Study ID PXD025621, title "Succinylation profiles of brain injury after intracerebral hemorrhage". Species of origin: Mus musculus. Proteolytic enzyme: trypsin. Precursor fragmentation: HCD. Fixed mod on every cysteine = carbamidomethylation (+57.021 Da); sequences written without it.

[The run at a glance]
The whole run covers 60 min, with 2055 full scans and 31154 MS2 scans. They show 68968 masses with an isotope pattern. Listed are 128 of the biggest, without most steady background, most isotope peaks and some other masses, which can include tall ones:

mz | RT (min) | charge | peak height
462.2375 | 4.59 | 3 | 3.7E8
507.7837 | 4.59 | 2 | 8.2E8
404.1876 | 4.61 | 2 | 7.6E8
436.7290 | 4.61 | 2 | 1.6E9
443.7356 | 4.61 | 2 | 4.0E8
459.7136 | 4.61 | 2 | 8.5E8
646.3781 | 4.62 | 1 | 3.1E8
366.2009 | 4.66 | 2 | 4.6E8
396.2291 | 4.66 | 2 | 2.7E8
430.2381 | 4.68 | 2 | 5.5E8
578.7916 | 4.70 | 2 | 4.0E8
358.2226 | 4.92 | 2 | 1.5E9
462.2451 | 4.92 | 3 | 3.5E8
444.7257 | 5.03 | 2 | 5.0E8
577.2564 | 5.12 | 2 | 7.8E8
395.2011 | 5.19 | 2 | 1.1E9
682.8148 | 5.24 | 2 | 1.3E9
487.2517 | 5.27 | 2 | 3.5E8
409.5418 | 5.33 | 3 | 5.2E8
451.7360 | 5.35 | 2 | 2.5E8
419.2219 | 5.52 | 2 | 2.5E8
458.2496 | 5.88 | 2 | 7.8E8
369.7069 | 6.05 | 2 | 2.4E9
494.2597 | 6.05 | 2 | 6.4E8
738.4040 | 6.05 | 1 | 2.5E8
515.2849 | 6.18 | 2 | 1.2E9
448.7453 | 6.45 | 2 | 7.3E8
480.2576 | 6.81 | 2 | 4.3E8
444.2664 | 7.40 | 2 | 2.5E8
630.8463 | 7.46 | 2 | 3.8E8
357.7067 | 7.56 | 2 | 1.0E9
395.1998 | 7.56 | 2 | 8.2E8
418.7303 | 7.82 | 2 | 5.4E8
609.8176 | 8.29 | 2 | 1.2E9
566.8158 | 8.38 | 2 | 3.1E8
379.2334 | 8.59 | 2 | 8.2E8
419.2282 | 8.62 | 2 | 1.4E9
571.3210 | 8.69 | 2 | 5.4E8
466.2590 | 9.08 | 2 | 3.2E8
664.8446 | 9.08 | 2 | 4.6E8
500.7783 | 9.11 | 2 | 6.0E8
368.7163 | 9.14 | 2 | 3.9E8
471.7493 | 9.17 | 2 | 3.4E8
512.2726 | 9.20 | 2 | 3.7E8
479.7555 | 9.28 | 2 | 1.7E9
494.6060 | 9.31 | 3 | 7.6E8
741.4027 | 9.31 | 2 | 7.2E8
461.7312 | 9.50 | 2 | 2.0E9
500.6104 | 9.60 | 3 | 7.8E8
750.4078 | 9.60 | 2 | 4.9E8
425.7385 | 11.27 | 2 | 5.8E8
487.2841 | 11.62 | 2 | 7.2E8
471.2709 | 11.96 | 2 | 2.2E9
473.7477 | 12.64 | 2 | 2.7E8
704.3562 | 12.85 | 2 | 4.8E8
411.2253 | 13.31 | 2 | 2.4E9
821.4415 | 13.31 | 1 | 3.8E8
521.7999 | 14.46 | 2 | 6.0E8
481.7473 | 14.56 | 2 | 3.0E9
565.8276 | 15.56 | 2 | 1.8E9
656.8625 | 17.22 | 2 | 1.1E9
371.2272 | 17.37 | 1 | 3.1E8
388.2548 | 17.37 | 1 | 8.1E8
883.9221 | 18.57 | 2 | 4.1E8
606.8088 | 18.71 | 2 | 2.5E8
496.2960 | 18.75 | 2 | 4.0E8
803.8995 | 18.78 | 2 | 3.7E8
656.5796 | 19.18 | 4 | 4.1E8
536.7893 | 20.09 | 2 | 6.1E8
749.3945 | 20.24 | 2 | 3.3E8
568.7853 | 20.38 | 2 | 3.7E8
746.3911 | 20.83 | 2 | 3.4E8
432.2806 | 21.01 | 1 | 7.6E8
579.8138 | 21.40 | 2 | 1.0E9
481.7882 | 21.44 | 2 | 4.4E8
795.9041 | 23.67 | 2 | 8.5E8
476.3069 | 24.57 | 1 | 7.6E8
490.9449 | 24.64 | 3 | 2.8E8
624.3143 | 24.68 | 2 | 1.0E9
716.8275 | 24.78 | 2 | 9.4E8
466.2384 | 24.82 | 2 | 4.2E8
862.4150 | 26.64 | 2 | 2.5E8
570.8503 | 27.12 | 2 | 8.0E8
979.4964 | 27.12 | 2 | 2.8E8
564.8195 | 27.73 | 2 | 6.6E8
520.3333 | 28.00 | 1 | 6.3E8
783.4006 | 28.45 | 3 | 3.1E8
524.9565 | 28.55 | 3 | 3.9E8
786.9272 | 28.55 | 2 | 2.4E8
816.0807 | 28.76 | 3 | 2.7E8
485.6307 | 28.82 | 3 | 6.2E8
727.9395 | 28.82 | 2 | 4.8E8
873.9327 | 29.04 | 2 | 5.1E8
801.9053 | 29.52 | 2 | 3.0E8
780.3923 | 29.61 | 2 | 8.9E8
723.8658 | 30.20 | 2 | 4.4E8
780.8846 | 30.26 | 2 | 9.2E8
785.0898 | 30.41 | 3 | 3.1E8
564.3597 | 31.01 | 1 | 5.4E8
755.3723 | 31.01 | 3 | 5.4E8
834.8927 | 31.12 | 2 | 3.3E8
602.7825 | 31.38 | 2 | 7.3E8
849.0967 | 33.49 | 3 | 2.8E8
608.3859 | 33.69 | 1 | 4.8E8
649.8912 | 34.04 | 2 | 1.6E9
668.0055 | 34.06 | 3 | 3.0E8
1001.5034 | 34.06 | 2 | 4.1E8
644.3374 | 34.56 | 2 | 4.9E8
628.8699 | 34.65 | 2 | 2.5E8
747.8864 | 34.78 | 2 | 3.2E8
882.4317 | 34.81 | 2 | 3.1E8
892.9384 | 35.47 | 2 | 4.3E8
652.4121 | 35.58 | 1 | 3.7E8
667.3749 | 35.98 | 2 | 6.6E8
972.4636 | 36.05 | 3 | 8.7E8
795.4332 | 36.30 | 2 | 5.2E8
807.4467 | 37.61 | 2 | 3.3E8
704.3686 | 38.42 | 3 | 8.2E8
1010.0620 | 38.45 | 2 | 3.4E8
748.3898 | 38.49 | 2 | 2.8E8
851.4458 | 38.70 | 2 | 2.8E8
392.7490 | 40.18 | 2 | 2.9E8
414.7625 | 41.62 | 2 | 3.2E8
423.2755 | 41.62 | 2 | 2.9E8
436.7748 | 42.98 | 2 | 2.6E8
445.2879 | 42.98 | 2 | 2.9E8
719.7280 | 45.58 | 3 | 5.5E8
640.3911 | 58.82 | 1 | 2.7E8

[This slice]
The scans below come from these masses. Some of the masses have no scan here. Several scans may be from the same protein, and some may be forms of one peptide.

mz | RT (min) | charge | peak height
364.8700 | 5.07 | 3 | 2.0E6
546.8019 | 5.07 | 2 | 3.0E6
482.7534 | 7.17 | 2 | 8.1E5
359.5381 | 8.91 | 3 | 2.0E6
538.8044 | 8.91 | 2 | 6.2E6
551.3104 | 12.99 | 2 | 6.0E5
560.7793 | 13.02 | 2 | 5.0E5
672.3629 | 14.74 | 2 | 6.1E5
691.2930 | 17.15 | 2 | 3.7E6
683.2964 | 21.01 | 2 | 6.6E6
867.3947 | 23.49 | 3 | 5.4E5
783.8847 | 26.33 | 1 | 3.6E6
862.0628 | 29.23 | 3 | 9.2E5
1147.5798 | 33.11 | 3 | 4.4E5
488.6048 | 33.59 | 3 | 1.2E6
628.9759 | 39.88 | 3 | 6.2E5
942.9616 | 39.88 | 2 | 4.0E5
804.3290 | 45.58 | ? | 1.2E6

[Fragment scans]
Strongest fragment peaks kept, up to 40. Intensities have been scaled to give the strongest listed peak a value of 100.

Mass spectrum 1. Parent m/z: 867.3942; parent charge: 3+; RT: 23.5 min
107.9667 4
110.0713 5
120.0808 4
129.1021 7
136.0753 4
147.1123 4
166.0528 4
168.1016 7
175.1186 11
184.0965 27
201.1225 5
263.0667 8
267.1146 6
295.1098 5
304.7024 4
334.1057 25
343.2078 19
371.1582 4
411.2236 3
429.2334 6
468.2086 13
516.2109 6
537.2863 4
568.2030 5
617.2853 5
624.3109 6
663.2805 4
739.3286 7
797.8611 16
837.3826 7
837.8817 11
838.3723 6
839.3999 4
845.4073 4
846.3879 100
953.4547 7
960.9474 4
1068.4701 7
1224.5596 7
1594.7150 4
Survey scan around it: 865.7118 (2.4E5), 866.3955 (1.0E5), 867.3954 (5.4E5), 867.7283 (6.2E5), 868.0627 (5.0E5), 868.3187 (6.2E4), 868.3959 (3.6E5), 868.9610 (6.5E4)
Best hit: ADM(+15.99)FSLK(+100.02)PPGTDGVDNSQSGHPAR [0.99]
Labelled peaks:
175.1186 y1
343.2078 y3
537.2863 y5
624.3109 y6
839.3999 y8
953.4547 y9
1068.4701 y10
1224.5596 y12
1594.7150 y16
797.8611 y16^2
846.3879 y17^2
334.1057 b3
568.2030 b5
837.3826 y17-H2O^2
837.8817 y17-NH3^2
663.2805 b6-H2O
201.1225 int. SL
263.0667 int. DM(+15.99)
267.1146 int. M(+15.99)F-CO
295.1098 int. M(+15.99)F
411.2236 int. SLK(+100.02)-H2O
429.2334 int. SLK(+100.02)
468.2086 int. PPGTD
110.0713 imm. H
120.0808 imm. F

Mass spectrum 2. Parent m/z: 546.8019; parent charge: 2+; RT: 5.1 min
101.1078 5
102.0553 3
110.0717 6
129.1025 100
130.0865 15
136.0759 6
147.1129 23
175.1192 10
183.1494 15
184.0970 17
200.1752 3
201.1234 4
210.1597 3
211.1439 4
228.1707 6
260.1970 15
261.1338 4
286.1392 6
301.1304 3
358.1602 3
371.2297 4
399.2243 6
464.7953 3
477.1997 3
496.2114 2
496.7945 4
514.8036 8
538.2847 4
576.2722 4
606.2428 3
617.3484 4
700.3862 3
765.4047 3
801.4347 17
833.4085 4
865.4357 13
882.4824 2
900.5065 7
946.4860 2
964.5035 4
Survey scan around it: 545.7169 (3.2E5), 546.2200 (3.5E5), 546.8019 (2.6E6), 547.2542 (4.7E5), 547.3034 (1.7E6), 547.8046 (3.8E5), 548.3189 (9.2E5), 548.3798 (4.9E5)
Best hit: KVTM(+15.99)K(+100.02)ELK [0.99]
Labelled peaks:
147.1129 y1
260.1970 y2
617.3484 y4
865.4357 y6
964.5035 y7
228.1707 b2
833.4085 b6
946.4860 b7
129.1025 y1-H2O
130.0865 y1-NH3
371.2297 y3-H2O
700.3862 y5-CH4SO
801.4347 y6-CH4SO
900.5065 y7-CH4SO
210.1597 b2-H2O
211.1439 b2-NH3
101.1078 a1
200.1752 a2
514.8036 precursor-CH4SO^2
538.2847 precursor-NH3^2
477.1997 int. TM(+15.99)K(+100.02)
576.2722 int. VTM(+15.99)K(+100.02)
606.2428 int. TM(+15.99)K(+100.02)E
102.0553 imm. E

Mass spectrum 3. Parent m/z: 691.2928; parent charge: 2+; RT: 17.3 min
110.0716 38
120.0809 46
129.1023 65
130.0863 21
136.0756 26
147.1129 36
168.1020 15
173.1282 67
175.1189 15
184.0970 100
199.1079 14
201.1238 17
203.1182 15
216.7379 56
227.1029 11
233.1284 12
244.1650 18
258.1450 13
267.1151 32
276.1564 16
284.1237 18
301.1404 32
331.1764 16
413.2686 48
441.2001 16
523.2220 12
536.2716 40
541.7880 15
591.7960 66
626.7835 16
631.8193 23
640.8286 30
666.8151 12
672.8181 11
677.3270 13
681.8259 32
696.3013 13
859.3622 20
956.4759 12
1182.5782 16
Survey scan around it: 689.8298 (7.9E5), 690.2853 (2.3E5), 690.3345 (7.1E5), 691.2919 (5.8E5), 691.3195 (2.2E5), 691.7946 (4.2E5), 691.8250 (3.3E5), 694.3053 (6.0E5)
Best hit: M(+15.99)FK(+100.02)YCPYEK [0.99]
Labelled peaks:
147.1129 y1
276.1564 y2
536.2716 y4
696.3013 y5
859.3622 y6
523.2220 b3
129.1023 y1-H2O
130.0863 y1-NH3
258.1450 y2-H2O
267.1151 a2
120.0809 imm. F
136.0756 imm. Y

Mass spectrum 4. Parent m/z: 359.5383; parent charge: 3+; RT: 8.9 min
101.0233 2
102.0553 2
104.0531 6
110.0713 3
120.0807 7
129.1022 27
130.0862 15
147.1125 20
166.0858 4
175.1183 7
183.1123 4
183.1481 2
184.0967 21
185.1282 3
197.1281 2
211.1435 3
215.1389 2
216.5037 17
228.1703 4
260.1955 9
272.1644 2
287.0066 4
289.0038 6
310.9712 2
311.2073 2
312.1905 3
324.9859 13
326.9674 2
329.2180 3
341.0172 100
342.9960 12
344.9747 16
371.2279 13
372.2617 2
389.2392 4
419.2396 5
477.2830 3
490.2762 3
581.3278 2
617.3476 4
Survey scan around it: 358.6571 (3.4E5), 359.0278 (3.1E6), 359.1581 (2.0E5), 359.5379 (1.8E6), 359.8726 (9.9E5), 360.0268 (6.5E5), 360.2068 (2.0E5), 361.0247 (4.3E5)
Against scan 2, the neutral mass is about 16.00 Da lighter. Recurring here: scan 2's b2, y1, y2 and y4.
Best hit: KVTMK(+100.02)ELK [0.99]
Labelled peaks:
147.1125 y1
260.1955 y2
389.2392 y3
617.3476 y4
228.1703 b2
329.2180 b3
129.1022 y1-H2O
130.0862 y1-NH3
371.2279 y3-H2O
211.1435 b2-NH3
311.2073 b3-H2O
312.1905 b3-NH3
102.0553 imm. E
104.0531 imm. M

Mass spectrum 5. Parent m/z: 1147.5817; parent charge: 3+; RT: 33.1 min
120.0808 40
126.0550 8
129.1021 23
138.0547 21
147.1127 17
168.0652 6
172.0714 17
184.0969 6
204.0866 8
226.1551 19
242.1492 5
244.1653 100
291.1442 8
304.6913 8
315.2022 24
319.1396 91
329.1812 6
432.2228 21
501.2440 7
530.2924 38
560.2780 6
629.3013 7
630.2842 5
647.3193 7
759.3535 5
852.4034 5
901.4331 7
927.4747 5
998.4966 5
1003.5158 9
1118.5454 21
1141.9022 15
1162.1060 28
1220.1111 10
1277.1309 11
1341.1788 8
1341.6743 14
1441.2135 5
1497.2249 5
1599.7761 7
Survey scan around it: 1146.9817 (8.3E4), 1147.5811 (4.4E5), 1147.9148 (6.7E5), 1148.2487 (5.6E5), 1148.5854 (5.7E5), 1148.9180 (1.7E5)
Best hit: not identified

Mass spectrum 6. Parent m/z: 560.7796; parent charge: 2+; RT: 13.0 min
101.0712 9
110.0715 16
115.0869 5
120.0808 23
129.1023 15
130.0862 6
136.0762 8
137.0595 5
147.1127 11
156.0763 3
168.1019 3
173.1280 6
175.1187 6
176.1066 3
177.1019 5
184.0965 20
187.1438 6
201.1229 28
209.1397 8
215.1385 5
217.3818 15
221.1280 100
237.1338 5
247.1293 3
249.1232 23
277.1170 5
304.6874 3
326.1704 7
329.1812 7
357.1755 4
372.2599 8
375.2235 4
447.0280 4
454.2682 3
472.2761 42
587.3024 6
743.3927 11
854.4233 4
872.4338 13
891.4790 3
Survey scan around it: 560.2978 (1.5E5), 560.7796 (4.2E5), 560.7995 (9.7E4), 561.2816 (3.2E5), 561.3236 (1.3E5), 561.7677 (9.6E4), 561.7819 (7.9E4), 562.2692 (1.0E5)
Best hit: TFEGVDPK(+100.02)K [0.99]
Labelled peaks:
147.1127 y1
375.2235 y2
472.2761 y3
587.3024 y4
743.3927 y6
872.4338 y7
249.1232 b2
129.1023 y1-H2O
130.0862 y1-NH3
454.2682 y3-H2O
854.4233 y7-H2O
221.1280 a2
277.1170 int. FE
326.1704 int. PK(+100.02)
120.0808 imm. F

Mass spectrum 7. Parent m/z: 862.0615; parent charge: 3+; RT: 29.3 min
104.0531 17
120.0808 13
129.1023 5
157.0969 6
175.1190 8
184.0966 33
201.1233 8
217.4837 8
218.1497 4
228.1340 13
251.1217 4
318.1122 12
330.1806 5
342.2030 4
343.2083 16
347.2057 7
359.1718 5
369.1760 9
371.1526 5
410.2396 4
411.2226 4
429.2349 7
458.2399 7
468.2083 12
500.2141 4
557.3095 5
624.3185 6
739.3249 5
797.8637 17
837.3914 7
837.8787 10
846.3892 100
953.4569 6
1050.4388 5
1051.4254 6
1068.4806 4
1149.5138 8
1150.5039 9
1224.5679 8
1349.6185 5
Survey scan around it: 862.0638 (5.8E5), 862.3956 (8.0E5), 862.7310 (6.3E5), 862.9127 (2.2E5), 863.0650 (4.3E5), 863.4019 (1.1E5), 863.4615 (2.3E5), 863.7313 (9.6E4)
Against scan 1, this peptide measures about 16.00 Da lighter. The peaks in common include that scan's y1, y3, y6, y9, y10, y12, y16^2 and y17^2. Shifted by that mass: that scan's b3 to 318.1122.
Best hit: ADMFSLK(+100.02)PPGTDGVDNSQSGHPAR [0.90]
Labelled peaks:
175.1190 y1
343.2083 y3
624.3185 y6
953.4569 y9
1068.4806 y10
1224.5679 y12
797.8637 y16^2
846.3892 y17^2
318.1122 b3
837.3914 y17-H2O^2
837.8787 y17-NH3^2
129.1023 int. GV-CO
157.0969 int. GV
201.1233 int. SL
342.2030 int. LK(+100.02)
371.1526 int. PGTD
411.2226 int. SLK(+100.02)-H2O
429.2349 int. SLK(+100.02)
468.2083 int. PPGTD
104.0531 imm. M
120.0808 imm. F

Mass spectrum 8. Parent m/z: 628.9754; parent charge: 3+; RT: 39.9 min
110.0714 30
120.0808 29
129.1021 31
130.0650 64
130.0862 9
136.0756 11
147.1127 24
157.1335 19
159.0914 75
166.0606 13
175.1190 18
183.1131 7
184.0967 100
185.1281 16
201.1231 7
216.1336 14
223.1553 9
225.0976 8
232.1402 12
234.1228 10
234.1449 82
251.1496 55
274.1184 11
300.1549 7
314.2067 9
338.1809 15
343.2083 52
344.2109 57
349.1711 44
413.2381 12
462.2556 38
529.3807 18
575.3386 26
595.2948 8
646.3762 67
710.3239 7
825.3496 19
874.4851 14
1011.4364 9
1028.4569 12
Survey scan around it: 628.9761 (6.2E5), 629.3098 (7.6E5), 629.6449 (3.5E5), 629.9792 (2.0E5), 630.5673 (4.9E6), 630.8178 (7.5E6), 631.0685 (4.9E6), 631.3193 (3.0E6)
Best hit: LHSWADDWK(+100.02)AILDSK [0.99]
Labelled peaks:
147.1127 y1
234.1449 y2
349.1711 y3
462.2556 y4
575.3386 y5
646.3762 y6
874.4851 y7
251.1496 b2
338.1809 b3
595.2948 b5
710.3239 b6
825.3496 b7
1011.4364 b8
129.1021 y1-H2O
130.0862 y1-NH3
216.1336 y2-H2O
223.1553 a2
157.1335 int. AI-CO
185.1281 int. AI
225.0976 int. HS
274.1184 int. SW
300.1549 int. K(+100.02)A
413.2381 int. K(+100.02)AI
110.0714 imm. H
159.0914 imm. W

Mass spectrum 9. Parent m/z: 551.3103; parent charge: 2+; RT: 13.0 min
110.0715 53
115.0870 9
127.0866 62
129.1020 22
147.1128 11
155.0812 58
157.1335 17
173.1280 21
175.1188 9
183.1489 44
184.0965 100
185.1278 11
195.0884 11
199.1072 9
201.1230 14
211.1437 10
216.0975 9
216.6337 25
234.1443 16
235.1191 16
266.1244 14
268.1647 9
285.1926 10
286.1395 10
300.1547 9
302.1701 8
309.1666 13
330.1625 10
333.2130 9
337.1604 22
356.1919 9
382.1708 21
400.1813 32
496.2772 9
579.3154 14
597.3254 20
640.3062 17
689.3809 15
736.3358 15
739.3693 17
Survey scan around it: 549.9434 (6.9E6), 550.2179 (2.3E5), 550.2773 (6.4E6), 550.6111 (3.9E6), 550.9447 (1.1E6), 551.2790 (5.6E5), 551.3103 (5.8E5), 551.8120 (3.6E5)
Best hit: LAK(+100.02)ADGIVSK [0.90]
Labelled peaks:
147.1128 y1
234.1443 y2
333.2130 y3
689.3809 y7
185.1278 b2
300.1547 b5^2
129.1020 y1-H2O
157.1335 a2

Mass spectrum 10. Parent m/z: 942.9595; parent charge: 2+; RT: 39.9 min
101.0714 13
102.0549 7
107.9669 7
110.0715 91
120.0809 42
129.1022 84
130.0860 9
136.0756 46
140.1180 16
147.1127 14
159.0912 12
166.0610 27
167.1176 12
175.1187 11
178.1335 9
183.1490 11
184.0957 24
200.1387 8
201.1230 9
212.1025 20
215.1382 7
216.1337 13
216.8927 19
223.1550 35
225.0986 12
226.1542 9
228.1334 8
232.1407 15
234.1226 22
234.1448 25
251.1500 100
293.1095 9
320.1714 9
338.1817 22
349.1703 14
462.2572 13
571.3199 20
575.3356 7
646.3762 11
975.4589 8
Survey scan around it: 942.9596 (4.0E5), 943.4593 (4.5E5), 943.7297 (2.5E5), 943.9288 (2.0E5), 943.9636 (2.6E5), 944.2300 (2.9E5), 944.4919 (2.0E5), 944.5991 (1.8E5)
The same neutral mass as scan 8, at another charge and at about the same time. Recurring here: that scan's b2, b3, y1, y2, y3, y4, y5 and y6.
Best hit: LHSWADDWK(+100.02)AILDSK [0.99]
Labelled peaks:
147.1127 y1
234.1448 y2
349.1703 y3
462.2572 y4
575.3356 y5
646.3762 y6
251.1500 b2
338.1817 b3
129.1022 y1-H2O
130.0860 y1-NH3
216.1337 y2-H2O
320.1714 b3-H2O
223.1550 a2
225.0986 int. HS
110.0715 imm. H
159.0912 imm. W

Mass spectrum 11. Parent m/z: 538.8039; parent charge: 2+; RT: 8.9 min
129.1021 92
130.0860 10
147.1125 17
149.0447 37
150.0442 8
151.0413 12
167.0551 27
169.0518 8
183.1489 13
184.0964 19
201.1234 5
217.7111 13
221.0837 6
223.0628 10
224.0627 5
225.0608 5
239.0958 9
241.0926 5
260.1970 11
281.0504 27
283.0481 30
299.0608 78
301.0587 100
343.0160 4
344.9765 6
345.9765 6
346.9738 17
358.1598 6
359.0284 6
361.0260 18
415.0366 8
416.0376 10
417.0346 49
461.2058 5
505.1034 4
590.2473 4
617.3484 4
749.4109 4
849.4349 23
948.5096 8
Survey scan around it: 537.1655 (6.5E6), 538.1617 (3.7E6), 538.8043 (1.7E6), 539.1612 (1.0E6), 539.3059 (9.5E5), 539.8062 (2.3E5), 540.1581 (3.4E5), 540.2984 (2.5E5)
Same neutral mass as scan 4, in a different charge state and at about the same time. Shared peaks include scan 4's y1, y2 and y4.
Best hit: KVTMK(+100.02)ELK [0.90]
Labelled peaks:
147.1125 y1
260.1970 y2
617.3484 y4
849.4349 y6
948.5096 y7
129.1021 y1-H2O
130.0860 y1-NH3

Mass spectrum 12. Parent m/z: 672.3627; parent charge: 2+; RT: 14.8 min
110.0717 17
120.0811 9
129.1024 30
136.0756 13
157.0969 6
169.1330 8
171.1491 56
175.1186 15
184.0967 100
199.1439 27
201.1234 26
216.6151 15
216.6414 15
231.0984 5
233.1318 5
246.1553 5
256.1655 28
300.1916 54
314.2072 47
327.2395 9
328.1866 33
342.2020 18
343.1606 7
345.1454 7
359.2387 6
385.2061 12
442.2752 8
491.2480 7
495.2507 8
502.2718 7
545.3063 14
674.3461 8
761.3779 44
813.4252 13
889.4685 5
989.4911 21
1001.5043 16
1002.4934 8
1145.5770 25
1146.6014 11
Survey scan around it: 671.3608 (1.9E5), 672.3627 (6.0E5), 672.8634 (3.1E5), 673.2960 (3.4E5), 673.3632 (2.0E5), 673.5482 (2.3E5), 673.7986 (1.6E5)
Best hit: VVGVK(+100.02)SEGEIAR [0.99]
Labelled peaks:
175.1186 y1
246.1553 y2
359.2387 y3
545.3063 y5
674.3461 y6
761.3779 y7
989.4911 y8
495.2507 y8^2
1145.5770 y10
199.1439 b2
256.1655 b3
171.1491 a2
385.2061 int. GVK(+100.02)

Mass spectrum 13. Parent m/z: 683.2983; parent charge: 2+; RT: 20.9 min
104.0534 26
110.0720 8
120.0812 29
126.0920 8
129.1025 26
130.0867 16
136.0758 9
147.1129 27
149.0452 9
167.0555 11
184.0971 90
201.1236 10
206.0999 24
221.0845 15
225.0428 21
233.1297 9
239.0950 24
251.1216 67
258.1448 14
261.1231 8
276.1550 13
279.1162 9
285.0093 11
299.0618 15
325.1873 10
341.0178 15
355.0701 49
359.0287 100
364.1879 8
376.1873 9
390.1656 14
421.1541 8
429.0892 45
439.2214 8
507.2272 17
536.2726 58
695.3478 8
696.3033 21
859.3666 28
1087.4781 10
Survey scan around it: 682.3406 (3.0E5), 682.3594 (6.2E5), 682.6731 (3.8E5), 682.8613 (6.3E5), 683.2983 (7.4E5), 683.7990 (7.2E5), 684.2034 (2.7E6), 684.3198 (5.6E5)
Compared with scan 3, this peptide measures about 15.99 Da lighter. Recurring here: scan 3's y1, y2, y4, y5 and y6. Shifted by that mass: scan 3's b3 to 507.2272.
Best hit: MFK(+100.02)YCPYEK [0.99]
Labelled peaks:
147.1129 y1
276.1550 y2
439.2214 y3
536.2726 y4
696.3033 y5
859.3666 y6
1087.4781 y7
279.1162 b2
507.2272 b3
129.1025 y1-H2O
130.0867 y1-NH3
258.1448 y2-H2O
251.1216 a2
390.1656 int. PYE
421.1541 int. YCP
104.0534 imm. M
120.0812 imm. F
136.0758 imm. Y

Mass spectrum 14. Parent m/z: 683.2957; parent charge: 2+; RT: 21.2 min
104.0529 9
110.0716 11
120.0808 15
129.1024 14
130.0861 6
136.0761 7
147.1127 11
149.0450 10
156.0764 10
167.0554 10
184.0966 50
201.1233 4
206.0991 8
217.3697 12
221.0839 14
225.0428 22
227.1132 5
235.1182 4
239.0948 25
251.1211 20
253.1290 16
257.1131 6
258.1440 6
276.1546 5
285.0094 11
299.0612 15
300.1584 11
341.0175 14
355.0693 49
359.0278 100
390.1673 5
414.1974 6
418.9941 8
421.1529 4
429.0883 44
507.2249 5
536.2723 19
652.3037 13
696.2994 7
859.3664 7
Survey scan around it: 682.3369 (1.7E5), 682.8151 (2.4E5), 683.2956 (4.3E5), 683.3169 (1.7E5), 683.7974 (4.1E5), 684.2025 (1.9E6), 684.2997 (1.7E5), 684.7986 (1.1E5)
Same precursor as scan 13 and at about the same time. Shared peaks include scan 13's b3, y1, y2, y4, y5 and y6.
Best hit: MFK(+100.02)YCPYEK [0.99]
Labelled peaks:
147.1127 y1
276.1546 y2
536.2723 y4
696.2994 y5
859.3664 y6
507.2249 b3
129.1024 y1-H2O
130.0861 y1-NH3
258.1440 y2-H2O
251.1211 a2
104.0529 imm. M
120.0808 imm. F
136.0761 imm. Y

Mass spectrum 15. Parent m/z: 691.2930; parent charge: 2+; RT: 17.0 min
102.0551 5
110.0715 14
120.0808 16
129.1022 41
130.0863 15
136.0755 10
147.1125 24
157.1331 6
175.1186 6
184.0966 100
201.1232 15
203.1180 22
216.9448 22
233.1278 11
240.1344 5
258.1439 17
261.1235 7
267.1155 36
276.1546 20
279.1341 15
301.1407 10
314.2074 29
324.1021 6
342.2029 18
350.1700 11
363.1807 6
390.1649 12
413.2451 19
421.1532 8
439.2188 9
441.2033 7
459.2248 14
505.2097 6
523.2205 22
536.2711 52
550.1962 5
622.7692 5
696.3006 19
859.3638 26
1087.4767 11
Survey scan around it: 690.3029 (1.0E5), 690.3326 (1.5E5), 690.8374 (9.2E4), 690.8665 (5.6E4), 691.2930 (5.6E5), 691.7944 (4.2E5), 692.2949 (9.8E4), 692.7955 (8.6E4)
Same precursor as scan 3 and at about the same time. The peaks in common include scan 3's b3, y1, y2, y4, y5 and y6.
Best hit: M(+15.99)FK(+100.02)YCPYEK [0.99]
Labelled peaks:
147.1125 y1
276.1546 y2
439.2188 y3
536.2711 y4
696.3006 y5
859.3638 y6
1087.4767 y7
523.2205 b3
129.1022 y1-H2O
130.0863 y1-NH3
258.1439 y2-H2O
459.2248 b3-CH4SO
505.2097 b3-H2O
267.1155 a2
233.1278 int. PY-CO
261.1235 int. PY
324.1021 int. YC
390.1649 int. PYE
421.1532 int. YCP
550.1962 int. CPYE
102.0551 imm. E
120.0808 imm. F
136.0755 imm. Y

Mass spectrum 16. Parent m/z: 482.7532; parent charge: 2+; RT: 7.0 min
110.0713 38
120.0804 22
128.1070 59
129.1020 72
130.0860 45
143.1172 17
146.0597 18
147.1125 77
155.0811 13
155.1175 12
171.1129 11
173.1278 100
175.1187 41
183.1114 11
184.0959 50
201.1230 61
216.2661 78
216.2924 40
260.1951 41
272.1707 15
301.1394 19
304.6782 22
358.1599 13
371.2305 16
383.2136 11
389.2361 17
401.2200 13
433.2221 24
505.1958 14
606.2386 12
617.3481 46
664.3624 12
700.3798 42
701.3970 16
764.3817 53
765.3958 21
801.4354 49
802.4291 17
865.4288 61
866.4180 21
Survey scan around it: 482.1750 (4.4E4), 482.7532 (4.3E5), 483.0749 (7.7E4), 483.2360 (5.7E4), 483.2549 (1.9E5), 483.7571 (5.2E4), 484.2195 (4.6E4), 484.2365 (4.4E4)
Relative to scan 2, the neutral mass is about 128.10 Da lighter. The peaks in common include scan 2's y1, y2, y4 and y6.
Best hit: VTM(+15.99)K(+100.02)ELK [0.99]
Labelled peaks:
147.1125 y1
260.1951 y2
389.2361 y3
617.3481 y4
764.3817 y5
865.4288 y6
433.2221 y6^2
201.1230 b2
129.1020 y1-H2O
130.0860 y1-NH3
371.2305 y3-H2O
700.3798 y5-CH4SO
801.4354 y6-CH4SO
401.2200 y6-CH4SO^2
183.1114 b2-H2O
173.1278 a2
358.1599 int. K(+100.02)E
505.1958 int. M(+15.99)K(+100.02)E
606.2386 int. TM(+15.99)K(+100.02)E

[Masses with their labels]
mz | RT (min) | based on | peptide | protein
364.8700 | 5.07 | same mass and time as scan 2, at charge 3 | KVTM(+15.99)K(+100.02)ELK | Bcat2
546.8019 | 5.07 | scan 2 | KVTM(+15.99)K(+100.02)ELK | Bcat2
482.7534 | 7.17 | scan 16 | VTM(+15.99)K(+100.02)ELK | Bcat2
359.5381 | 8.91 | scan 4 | KVTMK(+100.02)ELK | Bcat2
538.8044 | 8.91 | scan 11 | KVTMK(+100.02)ELK | Bcat2
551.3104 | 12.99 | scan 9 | LAK(+100.02)ADGIVSK | Rps21
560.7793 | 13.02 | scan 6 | TFEGVDPK(+100.02)K | Gdi2
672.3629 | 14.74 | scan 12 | VVGVK(+100.02)SEGEIAR | Gdi2
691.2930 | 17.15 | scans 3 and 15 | M(+15.99)FK(+100.02)YCPYEK | Nt5m
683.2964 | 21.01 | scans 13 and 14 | MFK(+100.02)YCPYEK | Nt5m
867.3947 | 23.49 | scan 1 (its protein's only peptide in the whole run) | ADM(+15.99)FSLK(+100.02)PPGTDGVDNSQSGHPAR | Tars2 (rests on one peptide)
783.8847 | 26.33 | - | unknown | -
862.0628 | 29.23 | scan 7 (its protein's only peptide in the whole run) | ADMFSLK(+100.02)PPGTDGVDNSQSGHPAR | Tars2 (rests on one peptide)
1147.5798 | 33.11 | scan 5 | unknown | -
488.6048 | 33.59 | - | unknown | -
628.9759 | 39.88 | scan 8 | LHSWADDWK(+100.02)AILDSK | Nt5m
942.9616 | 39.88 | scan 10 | LHSWADDWK(+100.02)AILDSK | Nt5m
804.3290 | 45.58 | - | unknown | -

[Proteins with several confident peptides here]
- Scans 2, 4, 11 and 16: 2 peptides of Branched-chain-amino-acid aminotransferase, mitochondrial (Bcat2, O35855). These scans cover residues 318-325 of its 393 residues.
- Scans 3, 8, 10, 13, 14 and 15: 2 peptides of 5'(3')-deoxyribonucleotidase, mitochondrial (Nt5m, Q8VCE6). These scans cover residues 127-135 and 203-217 of its 220 residues.
- Scans 6 and 12: 2 peptides of Rab GDP dissociation inhibitor beta (Gdi2, Q61598). These scans cover residues 157-165 and 265-276 of its 445 residues.